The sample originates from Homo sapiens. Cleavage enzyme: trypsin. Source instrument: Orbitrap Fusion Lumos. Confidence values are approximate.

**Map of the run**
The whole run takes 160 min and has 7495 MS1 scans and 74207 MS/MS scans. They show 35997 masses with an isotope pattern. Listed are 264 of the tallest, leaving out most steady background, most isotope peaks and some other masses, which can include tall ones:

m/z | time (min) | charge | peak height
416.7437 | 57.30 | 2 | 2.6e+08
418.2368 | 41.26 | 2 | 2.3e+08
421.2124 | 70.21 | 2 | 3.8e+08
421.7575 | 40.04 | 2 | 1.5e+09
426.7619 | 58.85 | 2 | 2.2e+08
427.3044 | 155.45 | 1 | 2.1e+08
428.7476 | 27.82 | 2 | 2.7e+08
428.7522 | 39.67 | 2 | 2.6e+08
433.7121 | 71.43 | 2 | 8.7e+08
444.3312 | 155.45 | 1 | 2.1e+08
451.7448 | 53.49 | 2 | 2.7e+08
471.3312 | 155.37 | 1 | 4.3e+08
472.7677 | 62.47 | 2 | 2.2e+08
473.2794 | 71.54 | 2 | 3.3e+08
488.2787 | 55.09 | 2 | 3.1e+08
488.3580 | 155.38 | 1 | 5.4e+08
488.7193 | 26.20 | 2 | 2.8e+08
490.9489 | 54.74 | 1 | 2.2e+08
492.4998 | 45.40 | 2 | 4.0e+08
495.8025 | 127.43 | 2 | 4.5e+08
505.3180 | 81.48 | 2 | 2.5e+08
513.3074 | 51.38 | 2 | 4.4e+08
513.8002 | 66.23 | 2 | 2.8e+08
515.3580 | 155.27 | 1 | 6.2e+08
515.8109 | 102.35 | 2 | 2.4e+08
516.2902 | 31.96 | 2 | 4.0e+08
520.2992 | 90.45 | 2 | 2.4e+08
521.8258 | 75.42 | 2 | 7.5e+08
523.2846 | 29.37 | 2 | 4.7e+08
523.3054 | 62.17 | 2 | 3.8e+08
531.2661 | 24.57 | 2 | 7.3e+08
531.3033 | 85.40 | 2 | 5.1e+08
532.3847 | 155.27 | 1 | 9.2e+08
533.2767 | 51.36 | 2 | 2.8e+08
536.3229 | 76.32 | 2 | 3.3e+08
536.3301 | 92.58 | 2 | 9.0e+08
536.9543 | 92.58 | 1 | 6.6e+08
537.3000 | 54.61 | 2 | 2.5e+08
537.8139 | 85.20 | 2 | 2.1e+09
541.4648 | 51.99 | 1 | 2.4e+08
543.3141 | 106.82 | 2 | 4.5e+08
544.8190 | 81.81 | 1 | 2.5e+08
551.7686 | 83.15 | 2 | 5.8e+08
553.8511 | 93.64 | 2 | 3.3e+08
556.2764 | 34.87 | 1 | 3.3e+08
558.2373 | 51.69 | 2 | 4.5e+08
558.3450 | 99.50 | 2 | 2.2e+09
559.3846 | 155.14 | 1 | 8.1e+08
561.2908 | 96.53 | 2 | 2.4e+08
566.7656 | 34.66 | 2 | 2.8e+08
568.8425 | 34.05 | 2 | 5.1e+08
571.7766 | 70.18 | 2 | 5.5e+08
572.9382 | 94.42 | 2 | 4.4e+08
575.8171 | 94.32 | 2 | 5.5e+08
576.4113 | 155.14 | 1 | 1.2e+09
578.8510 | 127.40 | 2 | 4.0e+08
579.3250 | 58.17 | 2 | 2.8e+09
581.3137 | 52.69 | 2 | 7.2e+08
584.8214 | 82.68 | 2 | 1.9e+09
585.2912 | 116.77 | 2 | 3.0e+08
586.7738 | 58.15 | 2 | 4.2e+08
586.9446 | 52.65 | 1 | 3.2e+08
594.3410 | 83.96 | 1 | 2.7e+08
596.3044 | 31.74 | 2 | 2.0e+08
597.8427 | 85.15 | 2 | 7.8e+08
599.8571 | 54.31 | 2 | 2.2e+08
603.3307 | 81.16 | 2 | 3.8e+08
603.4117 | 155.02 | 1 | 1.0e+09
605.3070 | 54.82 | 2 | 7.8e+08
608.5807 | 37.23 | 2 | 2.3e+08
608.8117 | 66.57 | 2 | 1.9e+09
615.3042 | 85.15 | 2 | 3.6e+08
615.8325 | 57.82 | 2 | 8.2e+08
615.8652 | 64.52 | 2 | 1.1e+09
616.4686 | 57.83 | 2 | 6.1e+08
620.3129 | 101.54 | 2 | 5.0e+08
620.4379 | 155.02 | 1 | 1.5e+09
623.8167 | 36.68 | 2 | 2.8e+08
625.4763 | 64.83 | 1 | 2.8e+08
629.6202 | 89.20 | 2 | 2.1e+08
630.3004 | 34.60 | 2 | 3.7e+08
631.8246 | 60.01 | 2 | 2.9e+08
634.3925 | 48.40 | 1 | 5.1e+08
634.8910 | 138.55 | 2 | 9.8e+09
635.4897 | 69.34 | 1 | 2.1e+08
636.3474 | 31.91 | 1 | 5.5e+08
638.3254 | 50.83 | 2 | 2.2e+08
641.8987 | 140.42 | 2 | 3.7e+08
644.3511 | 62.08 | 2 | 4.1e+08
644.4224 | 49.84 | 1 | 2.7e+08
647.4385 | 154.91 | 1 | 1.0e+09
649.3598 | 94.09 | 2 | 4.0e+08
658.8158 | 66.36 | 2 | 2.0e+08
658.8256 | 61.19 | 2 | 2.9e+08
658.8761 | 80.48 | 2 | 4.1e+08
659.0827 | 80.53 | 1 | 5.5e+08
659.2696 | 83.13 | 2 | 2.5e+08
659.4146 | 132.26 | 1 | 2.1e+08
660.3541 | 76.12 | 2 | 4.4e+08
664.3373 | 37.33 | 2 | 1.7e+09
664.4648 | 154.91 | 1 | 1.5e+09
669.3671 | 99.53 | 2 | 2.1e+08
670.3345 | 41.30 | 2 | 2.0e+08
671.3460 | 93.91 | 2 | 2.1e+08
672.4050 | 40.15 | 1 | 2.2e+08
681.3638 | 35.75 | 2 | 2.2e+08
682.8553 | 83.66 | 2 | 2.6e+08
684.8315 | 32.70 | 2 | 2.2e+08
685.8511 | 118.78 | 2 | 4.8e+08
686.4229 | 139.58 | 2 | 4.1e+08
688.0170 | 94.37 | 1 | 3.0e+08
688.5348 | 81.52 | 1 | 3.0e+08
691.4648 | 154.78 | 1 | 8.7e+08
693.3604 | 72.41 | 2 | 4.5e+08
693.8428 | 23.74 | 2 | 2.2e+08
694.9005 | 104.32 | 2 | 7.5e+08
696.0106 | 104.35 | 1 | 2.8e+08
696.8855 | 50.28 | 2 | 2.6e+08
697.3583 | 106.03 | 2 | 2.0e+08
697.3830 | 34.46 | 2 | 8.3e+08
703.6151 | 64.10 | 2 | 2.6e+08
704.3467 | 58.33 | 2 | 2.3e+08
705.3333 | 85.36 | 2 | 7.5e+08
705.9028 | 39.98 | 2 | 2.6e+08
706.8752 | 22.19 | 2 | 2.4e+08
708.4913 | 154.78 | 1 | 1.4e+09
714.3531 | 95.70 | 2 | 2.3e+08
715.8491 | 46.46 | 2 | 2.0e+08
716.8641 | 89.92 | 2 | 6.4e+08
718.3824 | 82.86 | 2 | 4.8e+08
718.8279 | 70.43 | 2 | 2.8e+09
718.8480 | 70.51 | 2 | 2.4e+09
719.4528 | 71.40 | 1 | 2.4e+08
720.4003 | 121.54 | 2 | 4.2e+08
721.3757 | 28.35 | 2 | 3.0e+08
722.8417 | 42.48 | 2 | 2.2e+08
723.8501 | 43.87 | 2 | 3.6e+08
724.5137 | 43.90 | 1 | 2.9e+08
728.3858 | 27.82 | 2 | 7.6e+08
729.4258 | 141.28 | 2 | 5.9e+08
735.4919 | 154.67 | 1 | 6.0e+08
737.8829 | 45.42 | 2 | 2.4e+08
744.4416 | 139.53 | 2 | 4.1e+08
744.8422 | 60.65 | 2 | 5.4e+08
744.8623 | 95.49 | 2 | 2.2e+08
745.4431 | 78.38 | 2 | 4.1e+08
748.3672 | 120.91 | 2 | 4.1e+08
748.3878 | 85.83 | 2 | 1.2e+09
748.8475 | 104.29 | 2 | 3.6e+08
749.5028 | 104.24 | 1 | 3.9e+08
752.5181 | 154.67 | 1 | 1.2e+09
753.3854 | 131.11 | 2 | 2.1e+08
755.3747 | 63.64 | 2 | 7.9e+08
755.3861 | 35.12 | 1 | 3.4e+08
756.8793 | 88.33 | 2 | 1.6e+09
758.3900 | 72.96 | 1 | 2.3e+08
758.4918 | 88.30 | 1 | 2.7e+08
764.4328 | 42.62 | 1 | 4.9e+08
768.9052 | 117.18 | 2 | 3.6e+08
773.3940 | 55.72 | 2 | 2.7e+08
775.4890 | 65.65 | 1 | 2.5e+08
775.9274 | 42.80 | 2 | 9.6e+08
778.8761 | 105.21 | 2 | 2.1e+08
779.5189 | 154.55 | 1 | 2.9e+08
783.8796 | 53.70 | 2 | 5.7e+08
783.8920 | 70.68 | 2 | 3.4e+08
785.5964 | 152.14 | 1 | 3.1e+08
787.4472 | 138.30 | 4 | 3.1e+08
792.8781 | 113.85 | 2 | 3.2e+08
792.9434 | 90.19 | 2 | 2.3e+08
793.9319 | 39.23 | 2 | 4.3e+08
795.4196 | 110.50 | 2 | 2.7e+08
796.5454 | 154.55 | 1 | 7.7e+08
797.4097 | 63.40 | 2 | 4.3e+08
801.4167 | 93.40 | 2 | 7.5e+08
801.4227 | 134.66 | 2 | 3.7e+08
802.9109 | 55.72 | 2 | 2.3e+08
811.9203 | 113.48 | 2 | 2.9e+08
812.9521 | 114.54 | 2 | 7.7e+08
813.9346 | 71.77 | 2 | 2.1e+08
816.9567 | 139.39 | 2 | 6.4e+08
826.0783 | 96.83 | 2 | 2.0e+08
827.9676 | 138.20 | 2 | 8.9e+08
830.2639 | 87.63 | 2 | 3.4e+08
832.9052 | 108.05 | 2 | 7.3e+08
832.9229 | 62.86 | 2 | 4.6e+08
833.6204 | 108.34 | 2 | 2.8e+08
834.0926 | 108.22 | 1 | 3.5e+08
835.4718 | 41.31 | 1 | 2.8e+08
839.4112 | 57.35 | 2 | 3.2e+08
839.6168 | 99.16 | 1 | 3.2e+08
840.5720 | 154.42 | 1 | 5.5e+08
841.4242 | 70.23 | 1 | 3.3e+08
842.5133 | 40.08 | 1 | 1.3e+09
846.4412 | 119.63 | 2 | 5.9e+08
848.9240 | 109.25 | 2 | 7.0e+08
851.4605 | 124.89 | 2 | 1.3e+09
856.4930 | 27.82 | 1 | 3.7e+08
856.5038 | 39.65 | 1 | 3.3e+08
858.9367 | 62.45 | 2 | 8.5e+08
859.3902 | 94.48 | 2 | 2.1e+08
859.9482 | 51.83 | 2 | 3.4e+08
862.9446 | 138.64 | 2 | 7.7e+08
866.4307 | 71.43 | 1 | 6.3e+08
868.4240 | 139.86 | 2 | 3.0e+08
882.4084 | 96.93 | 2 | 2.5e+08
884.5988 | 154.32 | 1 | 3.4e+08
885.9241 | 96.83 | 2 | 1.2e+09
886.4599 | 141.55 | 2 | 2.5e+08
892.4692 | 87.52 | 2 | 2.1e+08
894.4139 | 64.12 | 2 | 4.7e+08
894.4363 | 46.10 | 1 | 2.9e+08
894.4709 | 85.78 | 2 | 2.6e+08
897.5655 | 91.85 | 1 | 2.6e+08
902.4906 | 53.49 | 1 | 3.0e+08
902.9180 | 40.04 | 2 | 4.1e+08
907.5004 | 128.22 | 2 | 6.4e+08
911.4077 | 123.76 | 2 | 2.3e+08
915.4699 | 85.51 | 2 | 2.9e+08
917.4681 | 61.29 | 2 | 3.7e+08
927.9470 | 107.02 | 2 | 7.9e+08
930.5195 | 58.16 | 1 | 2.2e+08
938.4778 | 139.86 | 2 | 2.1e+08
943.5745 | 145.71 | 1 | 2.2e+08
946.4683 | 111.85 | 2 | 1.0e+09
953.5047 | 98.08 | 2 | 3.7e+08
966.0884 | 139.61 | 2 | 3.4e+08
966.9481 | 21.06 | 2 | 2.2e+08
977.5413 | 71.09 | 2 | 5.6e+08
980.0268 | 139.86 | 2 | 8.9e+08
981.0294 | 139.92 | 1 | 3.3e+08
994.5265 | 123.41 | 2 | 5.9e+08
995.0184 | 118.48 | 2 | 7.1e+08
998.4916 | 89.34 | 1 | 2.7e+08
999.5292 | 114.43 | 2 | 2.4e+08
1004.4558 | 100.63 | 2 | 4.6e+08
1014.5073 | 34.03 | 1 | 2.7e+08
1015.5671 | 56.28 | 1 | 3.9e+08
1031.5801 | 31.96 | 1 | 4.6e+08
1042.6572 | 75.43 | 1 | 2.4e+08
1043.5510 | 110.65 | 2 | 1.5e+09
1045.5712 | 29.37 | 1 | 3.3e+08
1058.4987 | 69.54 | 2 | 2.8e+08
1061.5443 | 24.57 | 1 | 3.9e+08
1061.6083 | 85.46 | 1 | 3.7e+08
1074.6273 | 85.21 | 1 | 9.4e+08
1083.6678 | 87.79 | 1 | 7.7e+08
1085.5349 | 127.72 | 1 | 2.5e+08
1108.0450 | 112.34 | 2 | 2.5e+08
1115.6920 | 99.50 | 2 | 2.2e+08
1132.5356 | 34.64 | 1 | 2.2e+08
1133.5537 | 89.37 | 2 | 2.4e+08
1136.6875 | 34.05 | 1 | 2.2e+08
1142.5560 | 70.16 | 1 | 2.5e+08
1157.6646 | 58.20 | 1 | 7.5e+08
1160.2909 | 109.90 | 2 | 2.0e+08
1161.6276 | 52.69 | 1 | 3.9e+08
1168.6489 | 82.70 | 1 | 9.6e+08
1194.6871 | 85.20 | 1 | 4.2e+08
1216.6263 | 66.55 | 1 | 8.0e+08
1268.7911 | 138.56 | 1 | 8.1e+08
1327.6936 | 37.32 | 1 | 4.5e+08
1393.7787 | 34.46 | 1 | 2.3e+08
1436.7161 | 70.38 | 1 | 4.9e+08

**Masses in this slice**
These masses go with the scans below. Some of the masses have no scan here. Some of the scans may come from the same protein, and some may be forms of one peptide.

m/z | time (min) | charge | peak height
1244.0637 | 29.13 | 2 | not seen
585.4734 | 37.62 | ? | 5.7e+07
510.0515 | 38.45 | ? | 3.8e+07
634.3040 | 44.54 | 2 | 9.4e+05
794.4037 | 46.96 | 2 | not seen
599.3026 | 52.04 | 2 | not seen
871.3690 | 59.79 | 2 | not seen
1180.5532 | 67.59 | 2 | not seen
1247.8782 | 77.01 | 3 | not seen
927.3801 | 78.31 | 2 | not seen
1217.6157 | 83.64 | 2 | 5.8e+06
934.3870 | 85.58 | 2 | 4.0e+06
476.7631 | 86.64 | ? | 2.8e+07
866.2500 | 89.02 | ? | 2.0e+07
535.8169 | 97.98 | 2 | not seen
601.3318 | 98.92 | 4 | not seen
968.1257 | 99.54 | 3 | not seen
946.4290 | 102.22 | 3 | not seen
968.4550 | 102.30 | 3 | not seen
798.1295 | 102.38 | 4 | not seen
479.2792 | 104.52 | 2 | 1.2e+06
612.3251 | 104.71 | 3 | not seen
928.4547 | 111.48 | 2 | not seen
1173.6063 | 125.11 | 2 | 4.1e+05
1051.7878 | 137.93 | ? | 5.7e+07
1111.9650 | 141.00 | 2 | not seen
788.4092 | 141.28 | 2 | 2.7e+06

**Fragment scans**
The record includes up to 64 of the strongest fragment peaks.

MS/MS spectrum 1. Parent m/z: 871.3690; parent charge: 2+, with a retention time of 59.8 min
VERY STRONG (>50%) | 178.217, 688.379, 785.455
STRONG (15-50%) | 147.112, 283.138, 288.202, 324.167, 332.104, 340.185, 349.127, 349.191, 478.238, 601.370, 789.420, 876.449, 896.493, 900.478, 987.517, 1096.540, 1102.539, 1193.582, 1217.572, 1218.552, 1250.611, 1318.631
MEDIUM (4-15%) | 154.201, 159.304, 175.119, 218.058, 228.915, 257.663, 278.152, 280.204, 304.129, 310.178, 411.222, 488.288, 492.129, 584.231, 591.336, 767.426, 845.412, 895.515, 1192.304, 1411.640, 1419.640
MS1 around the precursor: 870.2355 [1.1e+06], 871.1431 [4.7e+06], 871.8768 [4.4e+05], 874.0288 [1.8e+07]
Fragment matches: 147.112 y1 +K | 278.152 y2 +M | 349.191 y3 +A | 478.238 y4 +E | 688.379 y6 +PL | 789.420 y7 +T | 876.449 y8 +S | 1096.540 y10 +GY | 1193.582 y11 +P | 1250.611 y12 +G | 218.058 b2 +C[Carbamidomethyl]G | 332.104 b3 +N | 492.129 b4 +C[Carbamidomethyl] | 340.185 PLE internal | 411.222 PLEA internal
Sequence: C[Carbamidomethyl]GNC[Carbamidomethyl]GPGYSTPLEAMK (99%)
Protein: Methanethiol oxidase (SELENBP1, Q13228)

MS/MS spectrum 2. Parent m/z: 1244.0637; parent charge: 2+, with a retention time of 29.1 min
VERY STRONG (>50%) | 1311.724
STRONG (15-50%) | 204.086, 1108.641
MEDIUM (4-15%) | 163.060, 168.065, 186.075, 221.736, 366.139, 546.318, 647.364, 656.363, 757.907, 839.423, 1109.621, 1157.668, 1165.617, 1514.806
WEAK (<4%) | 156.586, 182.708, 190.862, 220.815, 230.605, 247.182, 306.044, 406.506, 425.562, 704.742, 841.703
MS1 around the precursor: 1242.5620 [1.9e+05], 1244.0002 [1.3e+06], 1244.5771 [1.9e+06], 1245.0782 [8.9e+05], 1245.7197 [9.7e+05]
Fragment matches: no ion series assigned
Sequence: not identified

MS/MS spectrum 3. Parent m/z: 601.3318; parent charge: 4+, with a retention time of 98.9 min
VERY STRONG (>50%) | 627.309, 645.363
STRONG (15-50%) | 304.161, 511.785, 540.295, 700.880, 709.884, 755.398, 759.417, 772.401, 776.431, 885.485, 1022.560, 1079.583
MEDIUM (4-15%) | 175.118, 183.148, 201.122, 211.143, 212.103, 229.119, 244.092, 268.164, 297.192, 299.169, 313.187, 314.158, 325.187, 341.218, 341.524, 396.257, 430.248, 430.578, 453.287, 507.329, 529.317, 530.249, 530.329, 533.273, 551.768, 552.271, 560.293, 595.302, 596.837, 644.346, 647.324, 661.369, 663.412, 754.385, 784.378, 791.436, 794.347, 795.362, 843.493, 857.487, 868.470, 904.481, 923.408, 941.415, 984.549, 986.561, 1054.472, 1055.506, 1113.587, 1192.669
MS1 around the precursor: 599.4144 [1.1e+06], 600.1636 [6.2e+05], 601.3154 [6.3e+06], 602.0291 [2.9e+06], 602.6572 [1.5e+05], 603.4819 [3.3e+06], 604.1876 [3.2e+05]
Fragment matches: 175.118 y1 +R | 304.161 y2 +E | 627.309 y5 +PPE | 314.158 y5^2 | 755.398 y6 +K | 1022.560 y9 +PGL | 511.785 y9^2 | 341.524 y9^3 | 1079.583 y10 +G | 540.295 y10^2 | 1192.669 y11 +L | 596.837 y11^2 | 645.363 y12^2 +P | 430.578 y12^3 | 709.884 y13^2 +E | 759.417 y14^2 +V | 430.248 b4 | 529.317 b5 +V | 644.346 b6 +D | 772.401 b7 +Q | 885.485 b8 +L | 984.549 b9 +V | 1113.587 b10 +E | 700.880 y13-H2O^2 | 754.385 b7-H2O | 857.487 a8 | 183.148 PL-CO internal | 201.122 VE-CO internal | 211.143 PL internal | 212.103 GPG internal | 229.119 VE internal | 244.092 DQ internal | 268.164 PLG internal | 325.187 LGPG internal | 341.218 QLV internal | 396.257 PGLK internal
Sequence: KMGLVDQLVEPLGPGLKPPEER (99%)
Protein: Trifunctional enzyme subunit alpha, mitochondrial (HADHA, P40939)

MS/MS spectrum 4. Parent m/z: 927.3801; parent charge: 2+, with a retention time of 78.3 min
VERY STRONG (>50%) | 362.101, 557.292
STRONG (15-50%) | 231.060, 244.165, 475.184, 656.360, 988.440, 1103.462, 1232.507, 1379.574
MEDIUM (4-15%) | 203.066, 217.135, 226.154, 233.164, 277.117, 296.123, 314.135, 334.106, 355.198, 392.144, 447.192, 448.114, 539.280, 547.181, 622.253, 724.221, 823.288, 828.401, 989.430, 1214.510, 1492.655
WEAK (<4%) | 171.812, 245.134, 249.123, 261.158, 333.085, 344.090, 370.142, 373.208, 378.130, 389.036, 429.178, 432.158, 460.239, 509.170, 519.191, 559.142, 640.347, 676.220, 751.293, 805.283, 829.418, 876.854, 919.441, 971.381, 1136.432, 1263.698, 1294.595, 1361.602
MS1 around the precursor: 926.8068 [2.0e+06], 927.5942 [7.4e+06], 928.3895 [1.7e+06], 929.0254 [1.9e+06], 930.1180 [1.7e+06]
Fragment matches: 244.165 y2 +PK | 373.208 y3 +E | 460.239 y4 +S | 557.292 y5 +P | 656.360 y6 +V | 828.401 y8 +GD | 988.440 y9 +C[Carbamidomethyl] | 1103.462 y10 +D | 1232.507 y11 +E | 1379.574 y12 +F | 1492.655 y13 +I | 231.060 b2 +DD | 362.101 b3 +M | 475.184 b4 +I | 622.253 b5 +F | 751.293 b6 +E | 226.154 y2-H2O | 355.198 y3-H2O | 539.280 y5-H2O | 344.090 b3-H2O | 203.066 a2 | 334.106 a3 | 447.192 a4 | 233.164 IF-CO internal | 249.123 FE-CO internal | 261.158 IF internal | 277.117 FE internal | 296.123 PSE-H2O internal | 314.135 PSE internal | 333.085 DC[Carbamidomethyl]G internal | 392.144 FED internal | 448.114 DC[Carbamidomethyl]GD internal
Sequence: DDMIFEDC[Carbamidomethyl]GDVPSEPK (99%)
Protein: Sodium/potassium-transporting ATPase subunit beta-1 (ATP1B1, P05026)

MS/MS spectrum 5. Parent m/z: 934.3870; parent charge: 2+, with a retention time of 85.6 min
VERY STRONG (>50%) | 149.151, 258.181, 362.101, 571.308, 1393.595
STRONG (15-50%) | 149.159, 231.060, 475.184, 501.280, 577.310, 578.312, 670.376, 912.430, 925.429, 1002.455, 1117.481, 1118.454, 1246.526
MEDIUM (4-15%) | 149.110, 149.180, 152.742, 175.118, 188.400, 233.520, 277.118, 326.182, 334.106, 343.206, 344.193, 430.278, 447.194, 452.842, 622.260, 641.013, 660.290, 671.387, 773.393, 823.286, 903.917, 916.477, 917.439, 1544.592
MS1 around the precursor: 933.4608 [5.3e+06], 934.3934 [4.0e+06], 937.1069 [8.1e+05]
Fragment matches: 258.181 y2 +PK[Methyl] | 571.308 y5 +PSE | 670.376 y6 +V | 1002.455 y9 +C[Carbamidomethyl]GD | 1117.481 y10 +D | 1246.526 y11 +E | 1393.595 y12 +F | 231.060 b2 +DD | 362.101 b3 +M | 475.184 b4 +I | 334.106 a3 | 277.118 FE internal
Sequence: DDMIFEDC[Carbamidomethyl]GDVPSEPK[Methyl] (35%); else DDMIFEDC[Carbamidomethyl]GDVPSE[Methyl]PK (5%)
The fragments leave the site open.
Protein: Sodium/potassium-transporting ATPase subunit beta-1 (ATP1B1, P05026), if the peptide is right

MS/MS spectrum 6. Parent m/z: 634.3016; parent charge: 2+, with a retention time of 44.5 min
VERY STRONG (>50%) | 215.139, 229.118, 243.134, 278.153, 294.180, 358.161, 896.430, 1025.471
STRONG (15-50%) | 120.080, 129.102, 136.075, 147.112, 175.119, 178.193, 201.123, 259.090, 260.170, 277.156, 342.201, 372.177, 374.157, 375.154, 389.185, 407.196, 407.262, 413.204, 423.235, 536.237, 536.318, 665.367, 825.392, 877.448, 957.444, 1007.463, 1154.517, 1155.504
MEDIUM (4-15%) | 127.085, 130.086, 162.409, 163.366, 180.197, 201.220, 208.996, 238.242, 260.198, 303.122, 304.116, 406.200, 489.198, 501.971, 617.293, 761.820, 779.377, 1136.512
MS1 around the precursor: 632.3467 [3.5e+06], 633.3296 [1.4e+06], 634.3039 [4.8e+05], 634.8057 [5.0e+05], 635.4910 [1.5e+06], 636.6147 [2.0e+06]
Fragment matches: 260.170 y2 +AR[Methyl] | 423.235 y3 +Y | 536.318 y4 +I | 665.367 y5 +E | 825.392 y6 +C[Carbamidomethyl] | 413.204 y6^2 | 896.430 y7 +A | 1025.471 y8 +E | 1154.517 y9 +E | 243.134 b2 +IE | 372.177 b3 +E | 1007.463 y8-H2O | 1136.512 y9-H2O | 215.139 a2 | 406.200 EIY internal | 136.075 imm Y
Sequence: IEEAC[Carbamidomethyl]EIYAR[Methyl] (55%)
Protein: Alpha-soluble NSF attachment protein (NAPA, P54920), if the peptide is right

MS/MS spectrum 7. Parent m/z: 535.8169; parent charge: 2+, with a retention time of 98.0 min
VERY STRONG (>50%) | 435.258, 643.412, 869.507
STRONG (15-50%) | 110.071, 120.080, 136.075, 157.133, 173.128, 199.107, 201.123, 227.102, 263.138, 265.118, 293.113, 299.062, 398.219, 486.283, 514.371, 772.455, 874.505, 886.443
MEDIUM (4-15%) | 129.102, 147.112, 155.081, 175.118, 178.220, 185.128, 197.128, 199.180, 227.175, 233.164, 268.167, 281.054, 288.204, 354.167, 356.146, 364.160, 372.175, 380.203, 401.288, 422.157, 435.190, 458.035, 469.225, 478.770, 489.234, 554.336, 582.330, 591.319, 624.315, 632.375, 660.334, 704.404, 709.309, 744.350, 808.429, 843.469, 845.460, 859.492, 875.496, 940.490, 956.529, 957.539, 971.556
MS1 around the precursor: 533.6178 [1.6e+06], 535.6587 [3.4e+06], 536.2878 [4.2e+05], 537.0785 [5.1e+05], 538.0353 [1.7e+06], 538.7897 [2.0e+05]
Fragment matches: 175.118 y1 +R | 288.204 y2 +L | 401.288 y3 +L | 514.371 y4 +L | 643.412 y5 +E | 772.455 y6 +E | 869.507 y7 +P | 435.258 y7^2 | 956.529 y8 +S | 478.770 y8^2 | 201.123 b2 +LS | 173.128 a2 | 354.167 EEL-H2O internal | 356.146 PEE internal | 372.175 EEL internal | 469.225 PEEL internal | 957.539 y8 13C
Sequence: LSPEELLLR selected as M+1 (90%)
Protein: Plastin-2 (LCP1, P13796) (or a close relative)

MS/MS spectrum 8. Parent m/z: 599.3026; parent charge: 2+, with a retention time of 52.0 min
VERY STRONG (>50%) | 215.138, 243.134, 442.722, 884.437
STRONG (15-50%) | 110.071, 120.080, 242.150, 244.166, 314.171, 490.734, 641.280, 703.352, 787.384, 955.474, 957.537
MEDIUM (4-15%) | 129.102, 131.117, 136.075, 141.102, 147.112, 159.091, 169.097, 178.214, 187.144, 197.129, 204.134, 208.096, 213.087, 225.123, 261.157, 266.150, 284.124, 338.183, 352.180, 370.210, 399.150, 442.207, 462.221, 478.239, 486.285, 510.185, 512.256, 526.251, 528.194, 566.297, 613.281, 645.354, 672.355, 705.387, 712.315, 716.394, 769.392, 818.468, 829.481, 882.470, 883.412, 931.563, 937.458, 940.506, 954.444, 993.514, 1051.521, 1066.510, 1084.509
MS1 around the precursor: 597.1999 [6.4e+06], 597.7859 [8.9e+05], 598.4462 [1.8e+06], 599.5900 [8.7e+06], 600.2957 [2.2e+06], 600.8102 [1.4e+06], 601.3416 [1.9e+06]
Fragment matches: 147.112 y1 +K | 244.166 y2 +P | 672.355 y6 | 787.384 y7 +D | 884.437 y8 +P | 442.722 y8^2 | 955.474 y9 +A | 478.239 y9^2 | 1084.509 y10 +E | 243.134 b2 +LE | 314.171 b3 +A | 526.251 b5 +PD | 712.315 b7 +AD | 954.444 b9 +EL | 129.102 y1-H2O | 937.458 y9-H2O | 1066.510 y10-H2O | 225.123 b2-H2O | 215.138 a2 | 141.102 AP-CO internal | 169.097 AP internal | 213.087 PD internal | 284.124 APD internal | 399.150 PDAD internal | 528.194 PDADE internal | 641.280 PDADEL internal
Sequence: LEAPDADELPK (99%)
Protein: Aconitate hydratase, mitochondrial (ACO2, Q99798)
Likely co-fragmented peptide: LQQIAAALENK, 2+, precursor 599.84. Ions: 242.150 b2 | 261.157 y2 | 370.210 b3 | 645.354 y6 | 716.394 y7 | 829.481 y8 | 957.537 y9

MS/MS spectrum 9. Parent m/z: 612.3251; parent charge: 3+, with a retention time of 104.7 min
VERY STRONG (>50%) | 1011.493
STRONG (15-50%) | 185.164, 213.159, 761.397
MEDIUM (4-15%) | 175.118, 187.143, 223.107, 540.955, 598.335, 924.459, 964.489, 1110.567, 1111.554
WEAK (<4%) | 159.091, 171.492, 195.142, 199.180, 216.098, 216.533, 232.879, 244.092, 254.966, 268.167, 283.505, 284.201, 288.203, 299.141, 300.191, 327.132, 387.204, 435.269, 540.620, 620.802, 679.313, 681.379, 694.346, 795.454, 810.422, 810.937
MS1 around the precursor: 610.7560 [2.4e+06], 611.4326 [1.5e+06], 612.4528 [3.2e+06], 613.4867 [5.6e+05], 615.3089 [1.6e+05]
Fragment matches: 175.118 y1 +R | 288.203 y2 +L | 435.269 y3 +F | 598.335 y4 +Y | 761.397 y5 +Y | 924.459 y6 +Y | 1011.493 y7 +S | 1110.567 y8 +V | 185.164 LV-CO internal | 213.159 LV internal | 299.141 YY-CO internal | 300.191 LVS internal | 327.132 YY internal
Sequence: DPIERLVSYYYFLR selected as M+1 (99%)
Protein: Heparan sulfate 2-O-sulfotransferase 1 (HS2ST1, Q7LGA3)

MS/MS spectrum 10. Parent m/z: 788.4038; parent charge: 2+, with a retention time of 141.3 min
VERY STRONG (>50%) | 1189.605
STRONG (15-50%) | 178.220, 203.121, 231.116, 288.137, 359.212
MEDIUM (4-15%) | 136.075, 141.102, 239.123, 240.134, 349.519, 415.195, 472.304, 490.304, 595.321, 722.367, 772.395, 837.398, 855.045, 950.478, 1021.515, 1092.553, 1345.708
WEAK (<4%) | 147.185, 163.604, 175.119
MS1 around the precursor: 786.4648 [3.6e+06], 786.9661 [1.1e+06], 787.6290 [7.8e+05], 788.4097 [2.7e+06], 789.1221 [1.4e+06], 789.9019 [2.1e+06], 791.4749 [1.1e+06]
Fragment matches: 722.367 y6 | 837.398 y7 +D | 950.478 y8 +L | 1021.515 y9 +A | 1092.553 y10 +A | 1189.605 y11 +P | 231.116 b2 +MV | 288.137 b3 +G | 203.121 a2 | 240.134 PAA internal
Sequence: MVGVPAALDMMLTGR[Methyl] (60%); else MVGVPAALD[Methyl]MMLTGR (10%)
The fragments leave the site open.
Protein: Trifunctional enzyme subunit alpha, mitochondrial (HADHA, P40939), if the peptide is right

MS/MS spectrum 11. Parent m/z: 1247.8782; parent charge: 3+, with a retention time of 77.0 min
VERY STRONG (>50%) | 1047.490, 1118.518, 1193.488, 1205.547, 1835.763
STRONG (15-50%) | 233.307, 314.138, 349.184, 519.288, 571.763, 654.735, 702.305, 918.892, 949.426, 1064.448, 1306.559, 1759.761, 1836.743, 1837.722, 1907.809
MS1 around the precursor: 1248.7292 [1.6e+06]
Fragment matches: 349.184 y3 +SSR | 519.288 y5 +GL | 949.426 y9 | 1064.448 y10 +D | 1193.488 y11 +E | 1306.559 y12 +L | 1835.763 y17 | 1047.490 b12 | 1118.518 b13 +A | 1205.547 b14 +S | 1759.761 b19 | 702.305 PEAEQF internal
Sequence: HALAGDGPGEAAASPEAEQFPESSELEDDDAEGLSSR (90%)
Protein: Sorting nexin-21 (SNX21, Q969T3)

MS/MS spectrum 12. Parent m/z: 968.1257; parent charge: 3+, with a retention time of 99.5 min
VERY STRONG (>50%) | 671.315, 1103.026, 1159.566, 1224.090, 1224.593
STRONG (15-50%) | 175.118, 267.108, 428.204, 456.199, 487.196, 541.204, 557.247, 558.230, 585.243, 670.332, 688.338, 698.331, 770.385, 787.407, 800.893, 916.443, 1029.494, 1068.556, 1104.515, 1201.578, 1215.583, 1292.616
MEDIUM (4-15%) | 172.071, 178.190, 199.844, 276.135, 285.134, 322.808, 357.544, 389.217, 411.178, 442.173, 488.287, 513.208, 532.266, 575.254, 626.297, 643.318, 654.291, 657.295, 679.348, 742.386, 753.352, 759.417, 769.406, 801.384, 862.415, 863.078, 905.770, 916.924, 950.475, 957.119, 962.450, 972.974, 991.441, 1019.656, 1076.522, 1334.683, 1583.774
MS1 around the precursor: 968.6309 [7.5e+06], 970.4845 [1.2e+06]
Fragment matches: 175.118 y1 +R | 532.266 y4 +NGW | 411.178 y6^2 +C[Carbamidomethyl]E | 991.441 y8 +AV | 1104.515 y9 +L | 1201.578 y10 +P | 679.348 y11^2 +R | 800.893 y13^2 +NE | 1029.494 y17^2 | 1103.026 y18^2 +F | 1159.566 y19^2 +I | 1224.090 y20^2 +E | 1292.616 y21^2 +H | 172.071 b2 +GN | 456.199 b4 +FH | 585.243 b5 +E | 698.331 b6 +I | 670.332 y11-H2O^2 | 1215.583 y20-NH3^2 | 428.204 a4 | 557.247 a5 | 962.450 p-NH3^3 | 267.108 HE internal | 285.134 FH internal | 487.196 ENGW internal | 488.287 IFNL internal | 1224.593 y20^2 13C
Sequence: GNFHEIFNLTENERPLAVC[Carbamidomethyl]ENGWR (99%)
Protein: GRAM domain-containing protein 4 (GRAMD4, Q6IC98)

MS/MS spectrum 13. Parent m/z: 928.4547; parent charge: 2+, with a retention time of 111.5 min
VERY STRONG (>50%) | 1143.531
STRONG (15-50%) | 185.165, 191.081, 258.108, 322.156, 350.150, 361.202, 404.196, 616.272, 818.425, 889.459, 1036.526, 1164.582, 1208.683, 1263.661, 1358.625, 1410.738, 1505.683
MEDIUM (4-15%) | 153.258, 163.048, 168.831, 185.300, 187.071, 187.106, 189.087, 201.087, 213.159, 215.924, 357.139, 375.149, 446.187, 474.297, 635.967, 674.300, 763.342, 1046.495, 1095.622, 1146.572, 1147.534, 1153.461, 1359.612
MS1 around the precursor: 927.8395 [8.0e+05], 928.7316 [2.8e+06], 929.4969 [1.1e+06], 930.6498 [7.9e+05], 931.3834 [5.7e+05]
Fragment matches: 361.202 y3 +AE[Methyl]K | 474.297 y4 +I | 818.425 y7 +SQE | 889.459 y8 +A | 1036.526 y9 +F | 1164.582 y10 +Q | 1263.661 y11 +V | 1410.738 y12 +F | 189.087 b2 +ST | 375.149 b4 +GE | 446.187 b5 +A | 1146.572 y10-H2O | 357.139 b4-H2O | 258.108 GEA internal
Sequence: STGEAFVQFASQEIAE[Methyl]K (85%)
Protein: Heterogeneous nuclear ribonucleoprotein H (HNRNPH1, P31943) (or a close relative)

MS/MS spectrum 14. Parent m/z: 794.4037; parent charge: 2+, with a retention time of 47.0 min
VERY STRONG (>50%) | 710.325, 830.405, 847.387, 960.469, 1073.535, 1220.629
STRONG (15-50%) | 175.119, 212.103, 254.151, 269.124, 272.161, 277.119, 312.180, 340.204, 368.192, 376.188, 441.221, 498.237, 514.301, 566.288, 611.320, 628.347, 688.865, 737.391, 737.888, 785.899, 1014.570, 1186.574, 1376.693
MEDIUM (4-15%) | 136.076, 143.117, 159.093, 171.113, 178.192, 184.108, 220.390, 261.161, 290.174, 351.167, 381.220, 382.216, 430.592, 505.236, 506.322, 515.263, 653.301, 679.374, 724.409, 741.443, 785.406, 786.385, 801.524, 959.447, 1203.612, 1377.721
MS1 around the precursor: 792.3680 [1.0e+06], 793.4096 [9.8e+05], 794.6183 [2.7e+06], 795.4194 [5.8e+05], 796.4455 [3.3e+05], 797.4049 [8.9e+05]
Fragment matches: 175.119 y1 +R | 312.180 y2 +H | 441.221 y3 +E | 653.301 y5 +PD | 710.325 y6 +G | 847.387 y7 +H | 960.469 y8 +I | 1073.535 y9 +L | 1220.629 y10 +F | 1376.693 y12 +GV | 688.865 y12^2 | 737.391 y13^2 +P | 212.103 b2 +NP | 269.124 b3 +G | 368.192 b4 +V | 515.263 b5 +F | 628.347 b6 +L | 741.443 b7 +I | 1203.612 y10-NH3 | 351.167 b4-NH3 | 498.237 b5-NH3 | 611.320 b6-NH3 | 724.409 b7-NH3 | 1014.570 b10-H2O | 184.108 a2 | 785.406 p-H2O^2 | 785.899 p-NH3^2 | 254.151 PGV internal | 261.161 FL internal | 514.301 PGVFL internal | 737.888 y13^2 13C
Sequence: NPGVFLIHGPDEHR (99%)
Protein: Mannosyl-oligosaccharide 1,2-alpha-mannosidase IB (MAN1A2, O60476)
Likely co-fragmented peptide: AVTELNEPLSNEDR, 2+, precursor 793.88. Ions: 171.113 b2 | 272.161 b3 | 830.405 y7 | 959.447 y8 | 1186.574 y10

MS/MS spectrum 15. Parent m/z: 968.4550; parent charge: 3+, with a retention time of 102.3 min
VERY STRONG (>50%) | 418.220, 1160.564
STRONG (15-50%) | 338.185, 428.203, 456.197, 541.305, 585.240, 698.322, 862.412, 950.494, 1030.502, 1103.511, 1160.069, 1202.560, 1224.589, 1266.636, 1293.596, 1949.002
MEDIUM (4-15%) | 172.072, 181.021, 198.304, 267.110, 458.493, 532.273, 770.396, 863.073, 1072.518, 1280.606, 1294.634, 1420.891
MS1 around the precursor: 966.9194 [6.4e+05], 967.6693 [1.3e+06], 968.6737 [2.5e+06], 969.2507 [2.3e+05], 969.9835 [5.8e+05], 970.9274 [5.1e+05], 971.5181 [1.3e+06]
Compared with scan 12, the neutral mass is about 0.99 Da heavier. Recurring here: that scan's b2, b4, b5 and b6. Moved by the same mass, divided by the ion's charge: that scan's y10 to 1202.560, y18^2 to 1103.511, y19^2 to 1160.069, y20^2 to 1224.589.
Fragment matches: 418.220 y3 +GWR | 1202.560 y10 | 1103.511 y18^2 | 1160.069 y19^2 +I | 1224.589 y20^2 +E | 862.412 y21^3 +H | 172.072 b2 +GN | 456.197 b4 +FH | 585.240 b5 +E | 698.322 b6 +I | 1072.518 b9 +FNL | 428.203 a4 | 267.110 HE internal | 1160.564 y19^2 13C
Sequence: GNFHEIFNLTENERPLAVC[Carbamidomethyl]EN[Deamidated]GWR (90%)
Protein: GRAM domain-containing protein 4 (GRAMD4, Q6IC98)

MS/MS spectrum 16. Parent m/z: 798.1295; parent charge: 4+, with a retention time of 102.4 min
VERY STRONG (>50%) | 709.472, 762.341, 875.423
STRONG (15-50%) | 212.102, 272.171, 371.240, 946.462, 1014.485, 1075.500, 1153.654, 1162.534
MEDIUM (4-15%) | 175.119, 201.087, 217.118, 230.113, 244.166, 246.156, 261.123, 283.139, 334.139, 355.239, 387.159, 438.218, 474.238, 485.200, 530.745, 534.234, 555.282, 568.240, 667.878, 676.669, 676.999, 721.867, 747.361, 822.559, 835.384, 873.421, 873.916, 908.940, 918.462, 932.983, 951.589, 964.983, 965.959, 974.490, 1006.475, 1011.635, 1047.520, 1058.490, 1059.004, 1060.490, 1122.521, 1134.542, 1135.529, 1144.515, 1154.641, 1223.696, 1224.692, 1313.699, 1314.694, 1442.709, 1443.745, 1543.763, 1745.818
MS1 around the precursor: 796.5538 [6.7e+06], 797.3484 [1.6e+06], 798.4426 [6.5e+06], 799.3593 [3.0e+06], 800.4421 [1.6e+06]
Fragment matches: 175.119 y1 +R | 272.171 y2 +P | 371.240 y3 +V | 709.472 y6 +PLK | 355.239 y6^2 | 822.559 y7 +I | 951.589 y8 +E | 1153.654 y10 +SD | 1313.699 y11 +C[Carbamidomethyl] | 1442.709 y12 +E | 721.867 y12^2 | 1543.763 y13 +T | 1745.818 y15 +SD | 873.421 y15^2 | 908.940 y16^2 +A | 965.959 y17^2 +N | 1014.485 y18^2 +P | 676.669 y18^3 | 1122.521 y20^2 +ES | 387.159 b3 +RDD | 534.234 b4 +F | 762.341 b6 +LD | 875.423 b7 +L | 438.218 b7^2 | 946.462 b8 +A | 1075.500 b9 +E | 1162.534 b10 +S | 1058.490 b9-NH3 | 1144.515 b10-H2O | 918.462 a8 | 1134.542 a10 | 201.087 AE internal | 212.102 PN internal | 283.139 PNA internal | 485.200 PNASD internal | 676.999 y18^3 13C | 873.916 y15^2 13C | 1314.694 y11 13C
Sequence: RDDFLDLAESPNASDTEC[Carbamidomethyl]SDEIPLKVPR (99%)
Protein: GRAM domain-containing protein 4 (GRAMD4, Q6IC98)

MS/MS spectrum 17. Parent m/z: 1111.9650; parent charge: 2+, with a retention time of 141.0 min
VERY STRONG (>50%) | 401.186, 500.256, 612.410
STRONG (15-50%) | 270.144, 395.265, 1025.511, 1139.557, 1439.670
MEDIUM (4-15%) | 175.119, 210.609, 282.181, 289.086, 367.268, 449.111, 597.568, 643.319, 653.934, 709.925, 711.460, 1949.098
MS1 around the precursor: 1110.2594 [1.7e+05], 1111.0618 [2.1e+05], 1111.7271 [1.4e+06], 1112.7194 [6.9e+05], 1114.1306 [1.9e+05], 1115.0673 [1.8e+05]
Fragment matches: 175.119 y1 +R | 643.319 y5 | 1025.511 y9 | 1139.557 y10 +N | 1439.670 y12 +NW | 289.086 b2 +[Acetyl]-MD | 449.111 b3 +C[Carbamidomethyl]
Sequence: [Acetyl]-MDC[Carbamidomethyl]YTANWNPLGDSAFYR (90%)
Protein: Vacuolar protein sorting-associated protein 16 homolog (VPS16, Q9H269)

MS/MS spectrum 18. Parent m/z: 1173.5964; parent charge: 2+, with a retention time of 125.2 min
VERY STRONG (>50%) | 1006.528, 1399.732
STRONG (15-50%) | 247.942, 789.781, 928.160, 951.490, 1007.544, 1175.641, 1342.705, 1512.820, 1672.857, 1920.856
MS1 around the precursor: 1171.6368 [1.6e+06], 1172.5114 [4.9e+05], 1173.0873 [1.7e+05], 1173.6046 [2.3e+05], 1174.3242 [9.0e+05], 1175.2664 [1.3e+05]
Fragment matches: 1006.528 y10 | 1342.705 y14 | 1399.732 y15 +G | 1512.820 y16 +L | 1672.857 y17 +C[Carbamidomethyl]
Sequence: SLWSSLC[Carbamidomethyl]LGPAPAPPGPVSPE[Methyl]GR (25%); else SLWSSLC[Carbamidomethyl]LGPAPAPPGPVSPEGR[Methyl] (10%)
The fragments leave the site open.
Protein: ADP-dependent glucokinase (ADPGK, Q9BRR6), if the peptide is right

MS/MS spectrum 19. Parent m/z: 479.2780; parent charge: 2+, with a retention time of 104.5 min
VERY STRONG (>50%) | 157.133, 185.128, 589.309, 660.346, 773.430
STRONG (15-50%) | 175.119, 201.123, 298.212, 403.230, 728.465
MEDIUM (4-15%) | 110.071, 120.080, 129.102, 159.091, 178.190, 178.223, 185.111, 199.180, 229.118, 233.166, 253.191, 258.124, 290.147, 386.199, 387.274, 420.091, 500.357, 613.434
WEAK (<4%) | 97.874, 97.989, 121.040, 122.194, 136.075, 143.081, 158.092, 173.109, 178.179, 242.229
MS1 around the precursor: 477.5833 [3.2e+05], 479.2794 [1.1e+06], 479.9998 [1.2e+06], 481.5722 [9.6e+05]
Fragment matches: 175.119 y1 +R | 290.147 y2 +D | 403.230 y3 +L | 589.309 y4 +W | 660.346 y5 +A | 773.430 y6 +L | 185.128 b2 +AL | 298.212 b3 +L | 158.092 y1-NH3 | 386.199 y3-NH3 | 157.133 a2 | 201.123 LD-CO internal | 229.118 LD internal | 258.124 AW internal | 159.091 imm W
Sequence: ALLAWLDR (99%)
Protein: Connector enhancer of kinase suppressor of ras 3 (CNKSR3, Q6P9H4) (or a close relative)

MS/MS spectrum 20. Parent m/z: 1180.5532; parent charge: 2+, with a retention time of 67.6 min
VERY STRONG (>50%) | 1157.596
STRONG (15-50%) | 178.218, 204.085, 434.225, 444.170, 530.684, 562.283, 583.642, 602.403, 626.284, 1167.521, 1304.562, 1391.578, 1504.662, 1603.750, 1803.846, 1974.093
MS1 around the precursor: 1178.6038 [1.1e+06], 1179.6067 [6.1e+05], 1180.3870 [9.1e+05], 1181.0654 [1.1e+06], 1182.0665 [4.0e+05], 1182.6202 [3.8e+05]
Fragment matches: 434.225 y4 | 562.283 y6 +GA | 1304.562 y13 | 1391.578 y14 +S | 1504.662 y15 +L | 1603.750 y16 +V | 1803.846 y18 +SL | 444.170 b4 | 626.284 b6-H2O
Sequence: NEAELSLVLSHC[Carbamidomethyl]TGATDGATADK (90%)
Protein: Vacuolar protein sorting-associated protein 16 homolog (VPS16, Q9H269)

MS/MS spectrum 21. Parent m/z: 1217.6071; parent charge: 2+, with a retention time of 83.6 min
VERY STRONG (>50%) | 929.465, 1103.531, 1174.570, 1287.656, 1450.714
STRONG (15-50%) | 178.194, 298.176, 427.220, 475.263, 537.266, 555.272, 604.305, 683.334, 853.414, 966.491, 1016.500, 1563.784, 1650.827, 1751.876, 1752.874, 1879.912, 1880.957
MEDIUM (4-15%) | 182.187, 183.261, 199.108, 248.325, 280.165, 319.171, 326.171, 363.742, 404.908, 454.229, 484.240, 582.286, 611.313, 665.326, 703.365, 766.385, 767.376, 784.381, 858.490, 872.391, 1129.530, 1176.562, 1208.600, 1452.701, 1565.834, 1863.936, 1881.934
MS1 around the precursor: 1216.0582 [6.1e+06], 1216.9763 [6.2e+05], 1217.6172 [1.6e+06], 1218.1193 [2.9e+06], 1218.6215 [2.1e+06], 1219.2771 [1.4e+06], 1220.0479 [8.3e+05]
Fragment matches: 319.171 y3 +SGR | 475.263 y5 +GV | 604.305 y6 +E | 703.365 y7 +V | 929.465 y9 +PE | 1016.500 y10 +S | 1103.531 y11 +S | 1174.570 y12 +A | 1287.656 y13 +L | 1450.714 y14 +Y | 1563.784 y15 +I | 1650.827 y16 +S | 1751.876 y17 +T | 199.108 b2 +TP | 298.176 b3 +V | 427.220 b4 +E | 484.240 b5 +G | 555.272 b6 +A | 683.334 b7 +Q | 784.381 b8 +T | 280.165 b3-H2O | 537.266 b6-H2O | 665.326 b7-H2O | 966.491 b10-H2O | 1208.600 p-H2O^2 | 326.171 PVE internal | 454.229 PVEGA internal | 582.286 PVEGAQ internal | 1752.874 y17 13C
Sequence: TPVEGAQTSIYLASSPEVEGVSGR (99%)
Protein: Retinol dehydrogenase 14 (RDH14, Q9HBH5)

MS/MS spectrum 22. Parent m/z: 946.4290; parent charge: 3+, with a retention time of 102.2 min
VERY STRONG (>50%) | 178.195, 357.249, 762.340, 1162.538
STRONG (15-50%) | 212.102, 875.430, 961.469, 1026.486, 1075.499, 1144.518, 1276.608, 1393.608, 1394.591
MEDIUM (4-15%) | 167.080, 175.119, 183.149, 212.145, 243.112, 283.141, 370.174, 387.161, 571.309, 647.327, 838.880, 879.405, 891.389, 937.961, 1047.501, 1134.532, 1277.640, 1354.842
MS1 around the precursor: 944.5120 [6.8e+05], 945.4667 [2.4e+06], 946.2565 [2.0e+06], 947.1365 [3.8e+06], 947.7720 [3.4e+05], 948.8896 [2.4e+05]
Compared with scan 16, this peptide measures about 352.22 Da lighter. Recurring here: that scan's b3, b6, b7, b9 and b10. Moved by the same mass: scan 16's y6 to 357.249 (y3 here), y11 to 961.469 (y8 here), y15 to 1393.608 (y12 here).
Fragment matches: 357.249 y3 +PLK | 961.469 y8 | 1393.608 y12 | 387.161 b3 +RDD | 647.327 b5 +FL | 762.340 b6 +D | 875.430 b7 +L | 1075.499 b9 +AE | 1162.538 b10 +S | 1144.518 b10-H2O | 212.102 PN internal | 283.141 PNA internal | 370.174 SPNA internal
Sequence: RDDFLDLAESPNASDTEC[Carbamidomethyl]SDEIPLK (90%)
Protein: GRAM domain-containing protein 4 (GRAMD4, Q6IC98)

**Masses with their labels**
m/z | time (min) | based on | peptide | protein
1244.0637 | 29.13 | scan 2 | unknown | -
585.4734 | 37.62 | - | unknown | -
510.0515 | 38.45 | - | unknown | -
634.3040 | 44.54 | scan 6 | IEEAC[Carbamidomethyl]EIYAR[Methyl] (uncertain) | NAPA, if the peptide is right
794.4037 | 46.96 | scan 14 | NPGVFLIHGPDEHR | MAN1A2
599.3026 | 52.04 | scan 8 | LEAPDADELPK | ACO2
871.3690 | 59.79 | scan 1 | C[Carbamidomethyl]GNC[Carbamidomethyl]GPGYSTPLEAMK | SELENBP1
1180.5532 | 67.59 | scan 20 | NEAELSLVLSHC[Carbamidomethyl]TGATDGATADK | VPS16
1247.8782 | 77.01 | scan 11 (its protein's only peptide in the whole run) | HALAGDGPGEAAASPEAEQFPESSELEDDDAEGLSSR | SNX21 (rests on one peptide)
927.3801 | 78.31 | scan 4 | DDMIFEDC[Carbamidomethyl]GDVPSEPK | ATP1B1
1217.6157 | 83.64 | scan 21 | TPVEGAQTSIYLASSPEVEGVSGR | RDH14
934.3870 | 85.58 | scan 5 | DDMIFEDC[Carbamidomethyl]GDVPSEPK[Methyl] (only a guess) | ATP1B1, if the peptide is right
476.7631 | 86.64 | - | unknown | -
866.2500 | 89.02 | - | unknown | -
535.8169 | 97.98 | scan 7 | LSPEELLLR selected as M+1 | LCP1 (or a close relative)
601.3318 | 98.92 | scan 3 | KMGLVDQLVEPLGPGLKPPEER | HADHA
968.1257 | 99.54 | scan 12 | GNFHEIFNLTENERPLAVC[Carbamidomethyl]ENGWR | GRAMD4
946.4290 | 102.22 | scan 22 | RDDFLDLAESPNASDTEC[Carbamidomethyl]SDEIPLK | GRAMD4
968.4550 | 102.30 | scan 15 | GNFHEIFNLTENERPLAVC[Carbamidomethyl]EN[Deamidated]GWR | GRAMD4
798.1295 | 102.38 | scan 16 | RDDFLDLAESPNASDTEC[Carbamidomethyl]SDEIPLKVPR | GRAMD4
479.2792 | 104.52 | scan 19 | ALLAWLDR | CNKSR3 (or a close relative)
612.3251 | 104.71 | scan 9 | DPIERLVSYYYFLR selected as M+1 | HS2ST1
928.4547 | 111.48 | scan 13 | STGEAFVQFASQEIAE[Methyl]K | HNRNPH1 (or a close relative)
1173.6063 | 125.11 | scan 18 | SLWSSLC[Carbamidomethyl]LGPAPAPPGPVSPE[Methyl]GR (only a guess) | ADPGK, if the peptide is right
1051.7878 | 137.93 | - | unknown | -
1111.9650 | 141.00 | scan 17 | [Acetyl]-MDC[Carbamidomethyl]YTANWNPLGDSAFYR | VPS16
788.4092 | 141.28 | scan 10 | MVGVPAALDMMLTGR[Methyl] (uncertain) | HADHA, if the peptide is right

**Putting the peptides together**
- Scans 12, 15, 16 and 22: 3 peptides of GRAM domain-containing protein 4 (GRAMD4, Q6IC98). These scans cover residues 15-42 and 445-468 of its 578 residues.
- Scans 17 and 20: 2 peptides of Vacuolar protein sorting-associated protein 16 homolog (VPS16, Q9H269). These scans cover residues 1-18 and 806-828 of its 839 residues.